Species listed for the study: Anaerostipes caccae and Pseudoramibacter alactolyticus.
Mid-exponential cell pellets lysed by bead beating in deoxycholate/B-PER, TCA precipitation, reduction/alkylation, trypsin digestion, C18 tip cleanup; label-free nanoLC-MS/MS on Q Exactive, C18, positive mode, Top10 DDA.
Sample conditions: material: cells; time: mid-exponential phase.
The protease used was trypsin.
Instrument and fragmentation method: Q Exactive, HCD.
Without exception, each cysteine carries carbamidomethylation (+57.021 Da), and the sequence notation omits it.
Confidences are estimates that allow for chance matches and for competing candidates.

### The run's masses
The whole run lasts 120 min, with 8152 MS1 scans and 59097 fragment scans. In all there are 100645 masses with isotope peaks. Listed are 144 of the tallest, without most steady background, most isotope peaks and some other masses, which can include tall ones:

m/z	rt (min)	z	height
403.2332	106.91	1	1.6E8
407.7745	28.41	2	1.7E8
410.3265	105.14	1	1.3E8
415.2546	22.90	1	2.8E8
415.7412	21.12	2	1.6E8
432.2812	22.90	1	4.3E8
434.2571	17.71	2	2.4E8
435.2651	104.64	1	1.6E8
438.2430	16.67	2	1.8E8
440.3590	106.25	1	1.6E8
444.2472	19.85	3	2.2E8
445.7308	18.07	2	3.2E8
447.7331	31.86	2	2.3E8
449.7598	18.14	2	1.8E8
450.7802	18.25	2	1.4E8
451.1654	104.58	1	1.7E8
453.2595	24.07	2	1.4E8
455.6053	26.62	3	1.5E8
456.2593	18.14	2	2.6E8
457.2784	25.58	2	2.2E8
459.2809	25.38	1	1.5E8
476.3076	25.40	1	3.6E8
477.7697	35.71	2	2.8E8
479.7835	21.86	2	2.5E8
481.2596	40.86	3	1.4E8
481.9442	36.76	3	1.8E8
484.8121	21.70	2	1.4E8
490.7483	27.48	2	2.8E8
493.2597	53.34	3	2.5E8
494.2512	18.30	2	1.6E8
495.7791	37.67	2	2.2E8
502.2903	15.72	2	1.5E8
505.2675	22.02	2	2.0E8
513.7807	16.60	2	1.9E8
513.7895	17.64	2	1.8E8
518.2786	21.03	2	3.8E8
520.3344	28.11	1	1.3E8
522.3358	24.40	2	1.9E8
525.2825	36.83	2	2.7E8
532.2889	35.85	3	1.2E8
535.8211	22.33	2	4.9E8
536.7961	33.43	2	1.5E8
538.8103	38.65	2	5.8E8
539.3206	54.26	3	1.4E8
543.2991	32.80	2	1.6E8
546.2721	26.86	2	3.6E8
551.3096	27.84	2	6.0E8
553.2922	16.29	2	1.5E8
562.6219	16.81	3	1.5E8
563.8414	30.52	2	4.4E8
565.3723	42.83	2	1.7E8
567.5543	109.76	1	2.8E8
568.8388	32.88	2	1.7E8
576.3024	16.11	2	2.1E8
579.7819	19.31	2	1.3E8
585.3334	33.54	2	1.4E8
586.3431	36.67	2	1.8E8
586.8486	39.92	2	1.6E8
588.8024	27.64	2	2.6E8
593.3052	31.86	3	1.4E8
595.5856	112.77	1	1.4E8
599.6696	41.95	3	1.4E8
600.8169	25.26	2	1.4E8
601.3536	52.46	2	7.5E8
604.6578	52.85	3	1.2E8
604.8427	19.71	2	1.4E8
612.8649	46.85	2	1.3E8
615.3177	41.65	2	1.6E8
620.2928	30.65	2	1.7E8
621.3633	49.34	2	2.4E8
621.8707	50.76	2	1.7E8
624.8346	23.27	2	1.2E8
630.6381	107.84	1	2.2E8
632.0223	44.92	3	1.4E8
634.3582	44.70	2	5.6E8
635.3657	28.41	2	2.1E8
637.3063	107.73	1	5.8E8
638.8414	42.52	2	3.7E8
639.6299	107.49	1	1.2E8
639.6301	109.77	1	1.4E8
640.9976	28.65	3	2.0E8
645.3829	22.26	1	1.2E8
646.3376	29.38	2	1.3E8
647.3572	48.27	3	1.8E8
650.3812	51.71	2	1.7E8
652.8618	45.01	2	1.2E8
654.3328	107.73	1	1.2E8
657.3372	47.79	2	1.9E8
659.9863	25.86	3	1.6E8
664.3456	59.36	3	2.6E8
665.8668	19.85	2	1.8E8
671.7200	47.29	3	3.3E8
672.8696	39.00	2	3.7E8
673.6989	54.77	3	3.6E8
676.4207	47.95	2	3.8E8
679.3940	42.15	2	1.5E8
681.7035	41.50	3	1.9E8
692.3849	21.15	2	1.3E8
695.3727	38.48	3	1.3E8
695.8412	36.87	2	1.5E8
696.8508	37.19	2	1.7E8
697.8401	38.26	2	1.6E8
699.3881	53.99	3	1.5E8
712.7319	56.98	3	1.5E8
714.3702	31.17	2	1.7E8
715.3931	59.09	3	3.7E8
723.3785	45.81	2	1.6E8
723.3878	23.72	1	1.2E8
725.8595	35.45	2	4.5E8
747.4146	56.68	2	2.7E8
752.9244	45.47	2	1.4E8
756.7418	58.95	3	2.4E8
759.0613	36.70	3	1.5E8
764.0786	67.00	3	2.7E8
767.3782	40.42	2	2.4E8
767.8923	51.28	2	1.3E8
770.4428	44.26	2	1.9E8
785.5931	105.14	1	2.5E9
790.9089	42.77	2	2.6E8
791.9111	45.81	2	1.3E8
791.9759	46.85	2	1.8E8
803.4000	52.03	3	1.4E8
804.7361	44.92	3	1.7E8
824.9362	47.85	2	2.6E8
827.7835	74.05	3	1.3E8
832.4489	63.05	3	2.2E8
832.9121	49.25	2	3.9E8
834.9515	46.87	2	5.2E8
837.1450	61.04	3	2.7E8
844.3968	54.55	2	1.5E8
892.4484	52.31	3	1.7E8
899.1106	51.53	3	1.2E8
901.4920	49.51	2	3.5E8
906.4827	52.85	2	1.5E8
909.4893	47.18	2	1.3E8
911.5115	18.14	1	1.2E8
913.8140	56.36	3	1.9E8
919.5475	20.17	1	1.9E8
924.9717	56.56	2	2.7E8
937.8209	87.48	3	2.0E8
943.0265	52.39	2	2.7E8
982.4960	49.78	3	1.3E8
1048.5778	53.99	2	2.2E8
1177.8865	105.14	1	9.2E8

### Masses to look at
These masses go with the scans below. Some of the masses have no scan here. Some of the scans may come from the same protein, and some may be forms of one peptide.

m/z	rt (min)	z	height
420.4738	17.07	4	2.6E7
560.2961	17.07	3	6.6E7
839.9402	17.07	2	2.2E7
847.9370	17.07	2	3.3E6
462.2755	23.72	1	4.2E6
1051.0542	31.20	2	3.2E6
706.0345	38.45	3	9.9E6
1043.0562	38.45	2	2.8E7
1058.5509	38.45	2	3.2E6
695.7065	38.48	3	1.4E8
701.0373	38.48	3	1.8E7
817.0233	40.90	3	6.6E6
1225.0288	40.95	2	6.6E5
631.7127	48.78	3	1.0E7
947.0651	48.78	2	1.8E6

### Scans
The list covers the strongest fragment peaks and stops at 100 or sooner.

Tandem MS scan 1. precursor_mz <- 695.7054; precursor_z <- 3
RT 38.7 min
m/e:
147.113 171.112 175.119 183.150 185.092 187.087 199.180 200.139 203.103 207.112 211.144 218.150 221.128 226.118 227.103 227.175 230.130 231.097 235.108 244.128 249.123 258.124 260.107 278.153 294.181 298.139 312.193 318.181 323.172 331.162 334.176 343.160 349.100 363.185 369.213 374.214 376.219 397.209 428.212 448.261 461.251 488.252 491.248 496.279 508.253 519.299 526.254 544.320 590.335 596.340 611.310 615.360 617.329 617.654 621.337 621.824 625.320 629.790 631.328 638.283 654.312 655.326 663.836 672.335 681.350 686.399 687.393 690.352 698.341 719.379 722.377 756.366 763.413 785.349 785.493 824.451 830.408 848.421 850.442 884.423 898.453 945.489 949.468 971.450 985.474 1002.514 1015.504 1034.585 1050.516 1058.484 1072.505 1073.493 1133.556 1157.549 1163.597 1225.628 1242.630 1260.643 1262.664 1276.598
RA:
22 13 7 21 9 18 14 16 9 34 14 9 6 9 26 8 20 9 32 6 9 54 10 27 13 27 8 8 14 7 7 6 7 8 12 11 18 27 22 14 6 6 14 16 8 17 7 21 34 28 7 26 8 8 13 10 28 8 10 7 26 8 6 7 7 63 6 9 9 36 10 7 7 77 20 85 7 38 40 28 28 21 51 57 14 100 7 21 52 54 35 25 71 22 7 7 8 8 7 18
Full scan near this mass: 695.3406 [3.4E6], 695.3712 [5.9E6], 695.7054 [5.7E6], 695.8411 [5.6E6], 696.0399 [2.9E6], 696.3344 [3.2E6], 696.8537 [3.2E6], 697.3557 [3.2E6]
Sequence: AKPEAVVEPLTTEEAAAVMK via the M+1 peak
Match confidence: firm, 99%
Source protein: Glycolate oxidase, subunit GlcD (ANACAC_01345, B0MCQ3, Anaerostipes caccae)
Peak identities:
147.113 y1
200.139 b2
278.153 y2
294.181 internal PLT-H2O
298.139 internal PEA
312.193 internal PLT
343.160 internal EAAA
397.209 internal PEAV
448.261 y4
461.251 b9²⁺
496.279 internal PEAVV
519.299 y5
590.335 y6
596.340 b6
621.824 y12-H2O²⁺
625.320 internal PEAVVE
719.379 y7
824.451 b8
830.408 y8-H2O
848.421 y8
949.468 y9
1034.585 b10
1050.516 y10
1163.597 y11
1242.630 y12-H2O
1260.643 y12

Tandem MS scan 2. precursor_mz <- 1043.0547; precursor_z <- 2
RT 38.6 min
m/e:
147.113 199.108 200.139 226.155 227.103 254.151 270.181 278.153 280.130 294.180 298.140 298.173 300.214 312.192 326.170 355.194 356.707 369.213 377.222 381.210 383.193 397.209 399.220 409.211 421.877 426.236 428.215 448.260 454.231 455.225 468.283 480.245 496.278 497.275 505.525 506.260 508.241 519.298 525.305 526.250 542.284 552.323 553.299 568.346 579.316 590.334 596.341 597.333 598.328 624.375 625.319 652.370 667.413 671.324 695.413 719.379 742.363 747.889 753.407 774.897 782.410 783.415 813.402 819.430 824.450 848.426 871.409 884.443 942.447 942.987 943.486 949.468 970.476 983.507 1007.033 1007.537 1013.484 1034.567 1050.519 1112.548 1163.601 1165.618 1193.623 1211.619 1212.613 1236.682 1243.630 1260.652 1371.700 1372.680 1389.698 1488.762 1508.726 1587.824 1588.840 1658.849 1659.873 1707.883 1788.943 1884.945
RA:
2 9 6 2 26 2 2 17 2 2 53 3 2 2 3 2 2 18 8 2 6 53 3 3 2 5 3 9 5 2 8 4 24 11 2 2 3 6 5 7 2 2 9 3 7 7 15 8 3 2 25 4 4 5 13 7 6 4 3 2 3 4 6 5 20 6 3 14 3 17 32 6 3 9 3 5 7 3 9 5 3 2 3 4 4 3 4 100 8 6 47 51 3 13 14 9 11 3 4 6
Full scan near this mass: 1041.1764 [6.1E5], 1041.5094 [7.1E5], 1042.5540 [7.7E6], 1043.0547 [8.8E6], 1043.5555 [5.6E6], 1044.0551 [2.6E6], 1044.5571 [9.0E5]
Sequence: AKPEAVVEPLTTEEAAAVMK via the M+1 peak
Match confidence: firm, 99%
Source protein: Glycolate oxidase, subunit GlcD (ANACAC_01345, B0MCQ3, Anaerostipes caccae)
Peak identities:
147.113 y1
199.108 internal PE-CO
200.139 b2
226.155 internal KP
227.103 internal PE
270.181 internal AVV
278.153 y2
280.130 internal PEA-H2O
294.180 internal PLT-H2O
298.140 internal PEA
312.192 internal PLT
326.170 internal VEP
377.222 y3
397.209 internal PEAV
409.211 b4-NH3
426.236 b4
448.260 y4
480.245 b5-NH3
496.278 internal PEAVV
497.275 b5
519.298 y5
542.284 internal PLTTE
568.346 a6
579.316 b6-NH3
590.334 y6
596.341 b6
625.319 internal PEAVVE
667.413 a7
671.324 internal PLTTEE
695.413 b7
719.379 y7
747.889 b14²⁺
774.897 b15-NH3²⁺
783.415 b15²⁺
824.450 b8
848.426 y8
942.987 y18²⁺
943.486 y18²⁺ iso1
949.468 y9
1007.033 y19²⁺
1007.537 y19²⁺ iso1
1050.519 y10
1163.601 y11
1236.682 b12
1243.630 y12-NH3
1260.652 y12
1371.700 y13-H2O
1372.680 y13-NH3
1389.698 y13
1488.762 y14
1587.824 y15
1588.840 y15 iso1
1707.883 b17
1788.943 b18-H2O
1884.945 y18

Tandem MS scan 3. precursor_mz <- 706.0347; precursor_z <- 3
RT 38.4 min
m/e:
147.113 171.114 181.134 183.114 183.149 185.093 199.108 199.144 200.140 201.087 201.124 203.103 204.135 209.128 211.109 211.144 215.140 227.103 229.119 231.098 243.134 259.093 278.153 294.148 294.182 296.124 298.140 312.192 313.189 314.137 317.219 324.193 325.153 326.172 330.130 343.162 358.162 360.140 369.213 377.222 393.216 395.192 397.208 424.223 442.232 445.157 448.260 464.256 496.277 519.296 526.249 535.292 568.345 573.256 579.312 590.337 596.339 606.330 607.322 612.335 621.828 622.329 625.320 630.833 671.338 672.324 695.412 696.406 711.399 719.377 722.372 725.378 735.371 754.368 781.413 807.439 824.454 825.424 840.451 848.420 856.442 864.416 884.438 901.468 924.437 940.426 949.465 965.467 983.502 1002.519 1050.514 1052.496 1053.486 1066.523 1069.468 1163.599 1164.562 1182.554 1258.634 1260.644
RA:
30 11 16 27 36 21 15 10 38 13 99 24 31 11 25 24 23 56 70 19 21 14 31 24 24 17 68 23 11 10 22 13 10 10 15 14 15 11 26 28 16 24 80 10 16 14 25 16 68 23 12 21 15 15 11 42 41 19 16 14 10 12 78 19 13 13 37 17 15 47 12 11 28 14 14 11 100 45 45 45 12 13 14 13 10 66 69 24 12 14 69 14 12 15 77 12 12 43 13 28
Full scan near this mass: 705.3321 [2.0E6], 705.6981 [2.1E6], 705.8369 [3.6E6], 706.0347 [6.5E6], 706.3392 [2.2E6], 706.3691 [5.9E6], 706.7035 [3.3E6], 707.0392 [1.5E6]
Sequence: AKP(+15.99)EAVVEP(+15.99)LTTEEAAAVMK
Match confidence: fair, 65%
Alternative assignments: AKPEAVVEP(+15.99)LTTEEAAAVM(+15.99)K (speculative, 10%); something unlisted (speculative, 25%)
The peaks do not settle the modification site.
Source protein: Glycolate oxidase, subunit GlcD (ANACAC_01345, B0MCQ3, Anaerostipes caccae), if the peptide is right
Peak identities (first sequence):
147.113 y1
183.114 b2-NH3
200.140 b2
278.153 y2
296.124 internal P(+15.99)EA-H2O
313.189 b3
314.137 internal P(+15.99)EA
330.130 internal EEA
343.162 internal EAAA
360.140 internal TEE
377.222 y3
424.223 b4-H2O
442.232 b4
448.260 y4
519.296 y5
590.337 y6
612.335 b6
711.399 b7
719.377 y7
840.451 b8
848.420 y8
949.465 y9
1050.514 y10
1163.599 y11
1258.634 y12-H2O

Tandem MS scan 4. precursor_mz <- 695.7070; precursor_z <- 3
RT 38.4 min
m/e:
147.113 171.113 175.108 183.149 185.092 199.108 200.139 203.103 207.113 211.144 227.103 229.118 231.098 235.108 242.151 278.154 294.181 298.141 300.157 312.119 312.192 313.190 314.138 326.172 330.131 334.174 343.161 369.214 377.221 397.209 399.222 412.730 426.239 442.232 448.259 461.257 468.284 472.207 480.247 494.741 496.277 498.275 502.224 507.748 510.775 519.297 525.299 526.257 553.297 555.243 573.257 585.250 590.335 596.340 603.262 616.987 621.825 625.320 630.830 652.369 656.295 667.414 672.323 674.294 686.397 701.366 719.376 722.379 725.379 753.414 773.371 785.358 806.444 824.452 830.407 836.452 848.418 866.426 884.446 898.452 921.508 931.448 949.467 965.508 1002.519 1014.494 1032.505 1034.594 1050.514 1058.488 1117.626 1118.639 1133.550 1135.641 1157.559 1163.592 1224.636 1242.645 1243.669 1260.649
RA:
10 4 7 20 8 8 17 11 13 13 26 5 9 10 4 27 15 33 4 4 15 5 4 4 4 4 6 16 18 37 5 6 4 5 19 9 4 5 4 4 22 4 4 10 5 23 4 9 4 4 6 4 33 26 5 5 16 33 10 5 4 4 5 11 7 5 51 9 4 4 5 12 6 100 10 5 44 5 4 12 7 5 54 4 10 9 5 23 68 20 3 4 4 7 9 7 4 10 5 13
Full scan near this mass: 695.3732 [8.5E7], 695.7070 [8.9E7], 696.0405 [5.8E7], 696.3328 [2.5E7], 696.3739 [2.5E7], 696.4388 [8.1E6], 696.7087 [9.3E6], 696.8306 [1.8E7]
Sequence: AKPEAVVEPLTTEEAAAVMK via the M+1 peak
Match confidence: firm, 99%
Source protein: Glycolate oxidase, subunit GlcD (ANACAC_01345, B0MCQ3, Anaerostipes caccae)
Peak identities:
147.113 y1
171.113 internal AV
175.108 internal TT-CO
183.149 internal PL-CO
185.092 internal TT-H2O
199.108 internal PE-CO
200.139 b2
203.103 internal TT
211.144 internal PL
227.103 internal PE
229.118 internal VE
231.098 internal TE
242.151 internal AAV
278.154 y2
294.181 internal PLT-H2O
298.141 internal PEA
300.157 internal EAV
312.119 internal EEA-H2O
312.192 internal PLT
313.190 internal AAAV
326.172 internal VEP
330.131 internal EEA
343.161 internal EAAA
377.221 y3
397.209 internal PEAV
399.222 internal EAVV
412.730 b8²⁺
426.239 b4
448.259 y4
461.257 b9²⁺
480.247 b5-NH3
496.277 internal PEAVV
519.297 y5
590.335 y6
596.340 b6
621.825 y12-H2O²⁺
625.320 internal PEAVVE
630.830 y12²⁺
701.366 y7-H2O
719.376 y7
806.444 b8-H2O
824.452 b8
830.407 y8-H2O
848.418 y8
921.508 b9
931.448 y9-H2O
949.467 y9
1032.505 y10-H2O
1034.594 b10
1050.514 y10
1117.626 b11-H2O
1118.639 b11-H2O iso1
1135.641 b11
1163.592 y11
1242.645 y12-H2O
1260.649 y12

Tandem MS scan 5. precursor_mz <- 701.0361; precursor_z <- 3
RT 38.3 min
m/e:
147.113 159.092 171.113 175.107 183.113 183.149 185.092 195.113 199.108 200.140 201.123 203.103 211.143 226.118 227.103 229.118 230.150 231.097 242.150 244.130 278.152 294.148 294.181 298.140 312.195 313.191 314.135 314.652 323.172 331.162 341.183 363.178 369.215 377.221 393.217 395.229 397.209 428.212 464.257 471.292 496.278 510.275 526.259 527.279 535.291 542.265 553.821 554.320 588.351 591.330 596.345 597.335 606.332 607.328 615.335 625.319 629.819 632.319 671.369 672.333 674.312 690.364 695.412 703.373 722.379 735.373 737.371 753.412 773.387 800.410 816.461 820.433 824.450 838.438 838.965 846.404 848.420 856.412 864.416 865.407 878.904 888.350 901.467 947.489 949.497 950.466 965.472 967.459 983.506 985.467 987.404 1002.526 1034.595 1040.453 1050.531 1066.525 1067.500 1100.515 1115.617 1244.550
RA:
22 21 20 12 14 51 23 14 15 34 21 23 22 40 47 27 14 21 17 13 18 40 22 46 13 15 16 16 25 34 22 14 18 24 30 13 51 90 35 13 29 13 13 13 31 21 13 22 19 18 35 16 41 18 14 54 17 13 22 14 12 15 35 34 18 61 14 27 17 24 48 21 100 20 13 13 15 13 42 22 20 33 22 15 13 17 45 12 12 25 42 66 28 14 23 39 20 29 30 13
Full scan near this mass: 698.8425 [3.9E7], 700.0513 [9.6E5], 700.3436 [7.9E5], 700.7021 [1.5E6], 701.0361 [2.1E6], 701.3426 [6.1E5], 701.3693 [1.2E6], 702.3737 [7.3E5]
Sequence: AKPEAVVEPLTTEEAAAVM(+15.99)K via the M+1 peak
Match confidence: firm, 99%
Source protein: Glycolate oxidase, subunit GlcD (ANACAC_01345, B0MCQ3, Anaerostipes caccae)
Peak identities:
147.113 y1
183.113 b2-NH3
200.140 b2
230.150 y2-CH4SO
242.150 internal AAV
294.148 y2
294.181 internal PLT-H2O
298.140 internal PEA
312.195 internal PLT
313.191 internal AAAV
393.217 y3
397.209 internal PEAV
464.257 y4
471.292 y5-CH4SO
496.278 internal PEAVV
535.291 y5
596.345 b6
606.332 y6
625.319 internal PEAVVE
629.819 y12-H2O²⁺
695.412 b7
735.373 y7
824.450 b8
846.404 y8-H2O
864.416 y8
901.467 y9-CH4SO
965.472 y9
1034.595 b10
1066.525 y10

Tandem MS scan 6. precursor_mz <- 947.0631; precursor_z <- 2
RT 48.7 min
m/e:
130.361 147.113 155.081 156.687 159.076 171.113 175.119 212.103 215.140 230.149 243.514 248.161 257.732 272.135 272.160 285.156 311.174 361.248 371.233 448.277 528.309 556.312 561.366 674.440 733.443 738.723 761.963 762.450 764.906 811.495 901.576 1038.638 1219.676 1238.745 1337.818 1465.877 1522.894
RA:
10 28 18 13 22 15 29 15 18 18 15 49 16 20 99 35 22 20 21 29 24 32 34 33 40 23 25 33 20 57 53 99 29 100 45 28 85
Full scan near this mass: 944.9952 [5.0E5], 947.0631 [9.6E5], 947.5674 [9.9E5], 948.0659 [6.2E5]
Sequence: TGLVGGAVSIHGGIILSITK
Match confidence: firm, 99%
Source protein: Glycolate oxidase, subunit GlcD (ANACAC_01345, B0MCQ3, Anaerostipes caccae)
Peak identities:
147.113 y1
159.076 b2
171.113 internal GL
215.140 internal IT
230.149 y2-H2O
248.161 y2
272.160 b3
285.156 internal VGGA
361.248 y3
371.233 b4
448.277 y4
556.312 b7
561.366 y5
674.440 y6
733.443 y15²⁺
761.963 y16²⁺
811.495 y17²⁺
901.576 y9
1038.638 y10
1219.676 b14
1238.745 y12
1337.818 y13
1465.877 y15
1522.894 y16

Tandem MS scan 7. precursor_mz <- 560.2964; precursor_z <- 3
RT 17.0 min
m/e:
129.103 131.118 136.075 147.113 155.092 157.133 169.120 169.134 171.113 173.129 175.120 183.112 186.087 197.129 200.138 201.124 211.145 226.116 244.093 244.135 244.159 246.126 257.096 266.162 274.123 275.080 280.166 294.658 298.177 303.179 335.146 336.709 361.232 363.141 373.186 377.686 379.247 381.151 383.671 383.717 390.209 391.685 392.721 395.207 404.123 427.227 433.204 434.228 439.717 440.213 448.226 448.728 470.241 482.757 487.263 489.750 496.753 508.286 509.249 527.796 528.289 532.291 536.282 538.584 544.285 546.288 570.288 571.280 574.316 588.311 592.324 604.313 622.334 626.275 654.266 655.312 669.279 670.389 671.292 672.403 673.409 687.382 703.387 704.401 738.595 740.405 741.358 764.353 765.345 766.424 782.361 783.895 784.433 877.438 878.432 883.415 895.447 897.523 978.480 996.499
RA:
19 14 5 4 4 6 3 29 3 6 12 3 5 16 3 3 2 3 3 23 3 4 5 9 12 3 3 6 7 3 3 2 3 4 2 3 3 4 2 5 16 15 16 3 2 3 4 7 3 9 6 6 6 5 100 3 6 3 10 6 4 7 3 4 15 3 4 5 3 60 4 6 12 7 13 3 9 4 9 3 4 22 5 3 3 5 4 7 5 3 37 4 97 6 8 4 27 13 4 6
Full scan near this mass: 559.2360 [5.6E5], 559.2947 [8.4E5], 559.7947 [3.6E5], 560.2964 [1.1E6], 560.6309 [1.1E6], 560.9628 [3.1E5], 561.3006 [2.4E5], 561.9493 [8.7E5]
Sequence: LCNEHKIPVTPSGAR
Match confidence: firm, 99%
Source protein: Glycolate oxidase, subunit GlcD (ANACAC_01345, B0MCQ3, Anaerostipes caccae)
Peak identities:
169.134 internal PV-CO
173.129 internal VT-CO
175.120 y1
183.112 internal VT-H2O
197.129 internal PV
201.124 internal VT
211.145 internal IP
244.093 internal NE
244.135 y5²⁺
246.126 a2
266.162 internal HK
274.123 b2
275.080 internal CN
280.166 internal PVT-H2O
294.658 y6²⁺
298.177 internal PVT
303.179 y3
363.141 internal NEH-H2O
373.186 y4-NH3
379.247 internal HKI
381.151 internal NEH
383.717 y8-H2O²⁺
390.209 y4
391.685 b6²⁺
392.721 y8²⁺
395.207 internal EHK
404.123 internal CNE
439.717 b7-NH3²⁺
448.226 b7²⁺
448.728 b7²⁺ iso1
470.241 y5-NH3
487.263 y5
496.753 b8²⁺
508.286 internal EHKI
509.249 internal NEHK
546.288 b9²⁺
571.280 y6-NH3
588.311 y6
626.275 a5
654.266 b5
687.382 y7
703.387 y13²⁺
764.353 b6-H2O
765.345 b6-NH3
766.424 y8-H2O
782.361 b6
784.433 y8
877.438 b7-H2O
895.447 b7
897.523 y9

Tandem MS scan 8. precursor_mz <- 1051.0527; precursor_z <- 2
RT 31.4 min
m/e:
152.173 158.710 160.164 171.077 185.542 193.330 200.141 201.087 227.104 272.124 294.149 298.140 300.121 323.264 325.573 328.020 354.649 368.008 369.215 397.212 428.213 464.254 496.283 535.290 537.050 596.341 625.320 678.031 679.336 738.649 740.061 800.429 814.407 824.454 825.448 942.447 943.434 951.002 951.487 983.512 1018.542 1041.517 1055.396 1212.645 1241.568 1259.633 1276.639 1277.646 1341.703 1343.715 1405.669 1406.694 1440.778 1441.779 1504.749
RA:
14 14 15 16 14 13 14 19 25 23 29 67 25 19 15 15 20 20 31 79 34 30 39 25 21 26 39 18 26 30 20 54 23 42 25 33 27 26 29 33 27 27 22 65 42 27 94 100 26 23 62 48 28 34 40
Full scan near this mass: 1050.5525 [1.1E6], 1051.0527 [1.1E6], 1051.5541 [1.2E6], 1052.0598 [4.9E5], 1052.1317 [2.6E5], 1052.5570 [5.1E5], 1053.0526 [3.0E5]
Sequence: AKPEAVVEPLTTEEAAAVM(+15.99)K via the M+1 peak
Match confidence: good, 90%
Source protein: Glycolate oxidase, subunit GlcD (ANACAC_01345, B0MCQ3, Anaerostipes caccae)
Peak identities:
200.141 b2
272.124 internal EAA
294.149 y2
298.140 internal PEA
397.212 internal PEAV
464.254 y4
535.290 y5
596.341 b6
625.320 internal PEAVVE
824.454 b8
1212.645 y12-CH4SO
1259.633 y12-NH3
1276.639 y12
1277.646 y12 iso1
1405.669 y13
1504.749 y14

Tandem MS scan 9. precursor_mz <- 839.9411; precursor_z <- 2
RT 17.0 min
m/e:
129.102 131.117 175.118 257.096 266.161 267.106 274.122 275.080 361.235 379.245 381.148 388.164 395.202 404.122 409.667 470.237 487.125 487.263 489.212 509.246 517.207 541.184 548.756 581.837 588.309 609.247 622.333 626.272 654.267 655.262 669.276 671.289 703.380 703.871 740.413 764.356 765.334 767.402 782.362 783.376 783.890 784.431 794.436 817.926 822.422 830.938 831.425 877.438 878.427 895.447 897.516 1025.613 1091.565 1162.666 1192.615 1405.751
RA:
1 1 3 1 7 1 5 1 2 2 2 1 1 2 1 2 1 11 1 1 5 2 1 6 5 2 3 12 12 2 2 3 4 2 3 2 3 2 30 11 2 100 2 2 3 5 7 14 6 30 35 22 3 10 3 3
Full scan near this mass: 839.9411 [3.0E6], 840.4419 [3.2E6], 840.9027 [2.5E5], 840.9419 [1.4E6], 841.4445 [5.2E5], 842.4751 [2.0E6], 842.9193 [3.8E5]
The same neutral mass as scan 7, in a different charge state and at about the same time. Shared peaks include that scan's b6, b7, y1, y5, y6, y8, y9 and y13²⁺.
Sequence: LCNEHKIPVTPSGAR
Match confidence: firm, 99%
Source protein: Glycolate oxidase, subunit GlcD (ANACAC_01345, B0MCQ3, Anaerostipes caccae)
Peak identities:
175.118 y1
266.161 internal HK
267.106 internal EH
274.122 b2
275.080 internal CN
379.245 internal HKI
381.148 internal NEH
388.164 b3
395.202 internal EHK
404.122 internal CNE
470.237 y5-NH3
487.263 y5
489.212 a4
509.246 internal NEHK
517.207 b4
541.184 internal CNEH
581.837 y11²⁺
588.309 y6
626.272 a5
654.267 b5
703.380 y13²⁺
764.356 b6-H2O
765.334 b6-NH3
767.402 y8-NH3
782.362 b6
784.431 y8
830.938 parent-H2O²⁺
831.425 parent-NH3²⁺
877.438 b7-H2O
895.447 b7
897.516 y9
1025.613 y10
1091.565 b9
1162.666 y11
1192.615 b10
1405.751 y13

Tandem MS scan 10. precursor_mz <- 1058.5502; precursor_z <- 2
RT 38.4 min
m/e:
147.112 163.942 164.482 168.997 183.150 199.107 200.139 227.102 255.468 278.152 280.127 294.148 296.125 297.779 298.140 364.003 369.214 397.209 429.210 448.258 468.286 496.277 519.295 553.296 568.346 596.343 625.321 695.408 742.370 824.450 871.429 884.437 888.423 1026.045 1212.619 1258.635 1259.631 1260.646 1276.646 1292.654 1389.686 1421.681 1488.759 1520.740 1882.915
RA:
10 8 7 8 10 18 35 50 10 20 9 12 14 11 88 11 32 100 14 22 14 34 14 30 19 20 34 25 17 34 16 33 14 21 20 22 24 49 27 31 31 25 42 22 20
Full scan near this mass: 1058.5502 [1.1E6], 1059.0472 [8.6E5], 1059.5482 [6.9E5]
Sequence: AKPEAVVEP(+15.99)LTTEEAAAVM(+15.99)K
Match confidence: speculative, 35%
Alternative assignments: something unlisted (fair, 65%)
Source protein: Glycolate oxidase, subunit GlcD (ANACAC_01345, B0MCQ3, Anaerostipes caccae), if the peptide is right
Peak identities:
147.112 y1
200.139 b2
294.148 y2
568.346 a6
596.343 b6
695.408 b7
824.450 b8
1421.681 y13
1520.740 y14

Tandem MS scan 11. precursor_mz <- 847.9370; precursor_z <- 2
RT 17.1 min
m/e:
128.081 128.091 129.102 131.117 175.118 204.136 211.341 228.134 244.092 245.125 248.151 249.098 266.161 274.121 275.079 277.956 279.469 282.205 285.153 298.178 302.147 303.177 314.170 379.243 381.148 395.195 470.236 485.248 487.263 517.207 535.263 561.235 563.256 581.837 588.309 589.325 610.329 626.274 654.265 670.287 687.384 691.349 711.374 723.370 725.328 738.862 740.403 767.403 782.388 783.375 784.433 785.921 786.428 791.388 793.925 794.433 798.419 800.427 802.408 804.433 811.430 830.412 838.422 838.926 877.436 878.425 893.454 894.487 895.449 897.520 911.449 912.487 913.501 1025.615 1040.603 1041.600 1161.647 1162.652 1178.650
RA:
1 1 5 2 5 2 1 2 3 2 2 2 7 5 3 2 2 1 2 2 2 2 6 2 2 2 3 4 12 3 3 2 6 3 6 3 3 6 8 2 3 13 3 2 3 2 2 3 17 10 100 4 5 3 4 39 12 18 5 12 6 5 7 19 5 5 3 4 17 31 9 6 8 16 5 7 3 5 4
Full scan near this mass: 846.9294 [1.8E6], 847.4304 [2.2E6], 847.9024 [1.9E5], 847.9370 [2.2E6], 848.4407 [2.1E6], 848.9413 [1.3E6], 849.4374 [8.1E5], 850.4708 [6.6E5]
Compared with scan 9, this peptide measures about 15.99 Da heavier. Recurring here: scan 9's b2, b4, b5, b7, y1, y5 and y6. Moved by the same mass, divided by the ion's charge: scan 9's y8 to 800.427, y9 to 913.501, y10 to 1041.600, y11 to 1178.650, y13²⁺ to 711.374.
Sequence: LCNEHKIP(+15.99)VTPSGAR
Match confidence: fair, 70%
Alternative assignments: something unlisted (speculative, 30%)
Source protein: Glycolate oxidase, subunit GlcD (ANACAC_01345, B0MCQ3, Anaerostipes caccae), if the peptide is right
Peak identities:
175.118 y1
274.121 b2
298.178 internal VTP
303.177 y3
314.170 internal P(+15.99)VT
379.243 internal HKI
381.148 internal NEH
470.236 y5-NH3
487.263 y5
517.207 b4
588.309 y6
626.274 a5
654.265 b5
687.384 y7
711.374 y13²⁺
782.388 y14-H2O²⁺
791.388 y14²⁺
800.427 y8
838.926 parent-H2O²⁺
877.436 b7-H2O
878.425 b7-NH3
895.449 b7
913.501 y9
1041.600 y10
1161.647 y11-NH3
1178.650 y11

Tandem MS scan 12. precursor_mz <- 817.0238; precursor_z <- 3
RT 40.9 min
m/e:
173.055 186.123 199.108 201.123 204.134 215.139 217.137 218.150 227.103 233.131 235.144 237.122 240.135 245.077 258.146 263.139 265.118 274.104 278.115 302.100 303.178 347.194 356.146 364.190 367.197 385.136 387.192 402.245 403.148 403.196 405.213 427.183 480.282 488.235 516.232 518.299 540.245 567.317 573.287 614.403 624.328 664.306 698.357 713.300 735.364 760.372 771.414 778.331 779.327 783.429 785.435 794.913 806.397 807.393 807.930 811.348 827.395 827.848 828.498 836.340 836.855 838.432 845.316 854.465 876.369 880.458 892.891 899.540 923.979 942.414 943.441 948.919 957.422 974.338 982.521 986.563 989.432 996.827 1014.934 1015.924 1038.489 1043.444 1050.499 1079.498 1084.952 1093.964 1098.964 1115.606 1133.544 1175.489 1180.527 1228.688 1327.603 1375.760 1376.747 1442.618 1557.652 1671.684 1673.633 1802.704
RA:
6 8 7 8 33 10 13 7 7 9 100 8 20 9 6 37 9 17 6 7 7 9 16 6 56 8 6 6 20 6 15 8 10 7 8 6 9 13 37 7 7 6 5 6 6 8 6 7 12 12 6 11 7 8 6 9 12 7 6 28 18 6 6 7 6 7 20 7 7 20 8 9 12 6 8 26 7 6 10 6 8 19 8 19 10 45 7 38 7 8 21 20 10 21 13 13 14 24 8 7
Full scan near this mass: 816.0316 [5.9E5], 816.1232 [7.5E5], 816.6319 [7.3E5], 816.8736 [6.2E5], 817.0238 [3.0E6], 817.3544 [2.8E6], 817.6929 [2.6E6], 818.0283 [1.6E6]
Sequence: VYTGDEINDDFTHDEMSIYGK
Match confidence: firm, 99%
Source protein: Glycolate oxidase, subunit GlcD (ANACAC_01345, B0MCQ3, Anaerostipes caccae)
Peak identities:
173.055 internal GD
186.123 y2-H2O
201.123 internal SI
204.134 y2
235.144 a2
237.122 internal YT-CO
245.077 internal DE
263.139 b2
265.118 internal YT
274.104 internal TGD
302.100 internal GDE
364.190 b3
367.197 y3
403.148 internal TGDE
403.196 b4-H2O
480.282 y4
540.245 y9²⁺
567.317 y5
664.306 y11²⁺
698.357 y6
713.300 y12-NH3²⁺
779.327 y13²⁺
811.348 parent-NH3³⁺
827.395 y7
827.848 y14-NH3²⁺
836.340 y14²⁺
876.369 b15²⁺
892.891 y15²⁺
942.414 y8
948.919 y16-NH3²⁺
957.422 y16²⁺
989.432 b9-H2O
1014.934 y17²⁺
1043.444 y18²⁺
1079.498 y9
1084.952 y19-H2O²⁺
1093.964 y19²⁺
1175.489 y20²⁺
1180.527 y10
1327.603 y11
1442.618 y12
1557.652 y13
1671.684 y14

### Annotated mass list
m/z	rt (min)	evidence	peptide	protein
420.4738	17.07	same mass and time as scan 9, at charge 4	LCNEHKIPVTPSGAR	Glycolate oxidase, subunit GlcD (B0MCQ3)
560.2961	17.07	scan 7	LCNEHKIPVTPSGAR	Glycolate oxidase, subunit GlcD (B0MCQ3)
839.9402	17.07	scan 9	LCNEHKIPVTPSGAR	Glycolate oxidase, subunit GlcD (B0MCQ3)
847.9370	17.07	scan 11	LCNEHKIP(+15.99)VTPSGAR (uncertain)	Glycolate oxidase, subunit GlcD (B0MCQ3), if the peptide is right
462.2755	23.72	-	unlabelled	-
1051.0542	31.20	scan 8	AKPEAVVEPLTTEEAAAVM(+15.99)K via the M+1 peak	Glycolate oxidase, subunit GlcD (B0MCQ3)
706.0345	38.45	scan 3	AKP(+15.99)EAVVEP(+15.99)LTTEEAAAVMK (uncertain)	Glycolate oxidase, subunit GlcD (B0MCQ3), if the peptide is right
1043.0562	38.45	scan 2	AKPEAVVEPLTTEEAAAVMK via the M+1 peak	Glycolate oxidase, subunit GlcD (B0MCQ3)
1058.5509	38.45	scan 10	AKPEAVVEP(+15.99)LTTEEAAAVM(+15.99)K (only a guess)	Glycolate oxidase, subunit GlcD (B0MCQ3), if the peptide is right
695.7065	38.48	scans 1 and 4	AKPEAVVEPLTTEEAAAVMK via the M+1 peak	Glycolate oxidase, subunit GlcD (B0MCQ3)
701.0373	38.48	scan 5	AKPEAVVEPLTTEEAAAVM(+15.99)K via the M+1 peak	Glycolate oxidase, subunit GlcD (B0MCQ3)
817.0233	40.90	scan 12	VYTGDEINDDFTHDEMSIYGK	Glycolate oxidase, subunit GlcD (B0MCQ3)
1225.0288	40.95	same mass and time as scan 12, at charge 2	VYTGDEINDDFTHDEMSIYGK	Glycolate oxidase, subunit GlcD (B0MCQ3)
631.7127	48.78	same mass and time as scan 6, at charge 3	TGLVGGAVSIHGGIILSITK	Glycolate oxidase, subunit GlcD (B0MCQ3)
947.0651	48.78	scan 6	TGLVGGAVSIHGGIILSITK	Glycolate oxidase, subunit GlcD (B0MCQ3)

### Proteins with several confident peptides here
- Scans 1, 2, 4, 5, 6, 7, 8, 9 and 12: 4 peptides of Glycolate oxidase, subunit GlcD (ANACAC_01345, B0MCQ3, Anaerostipes caccae). These scans cover residues 25-100 of its 475 residues. Scans 3, 10 and 11 may belong here too.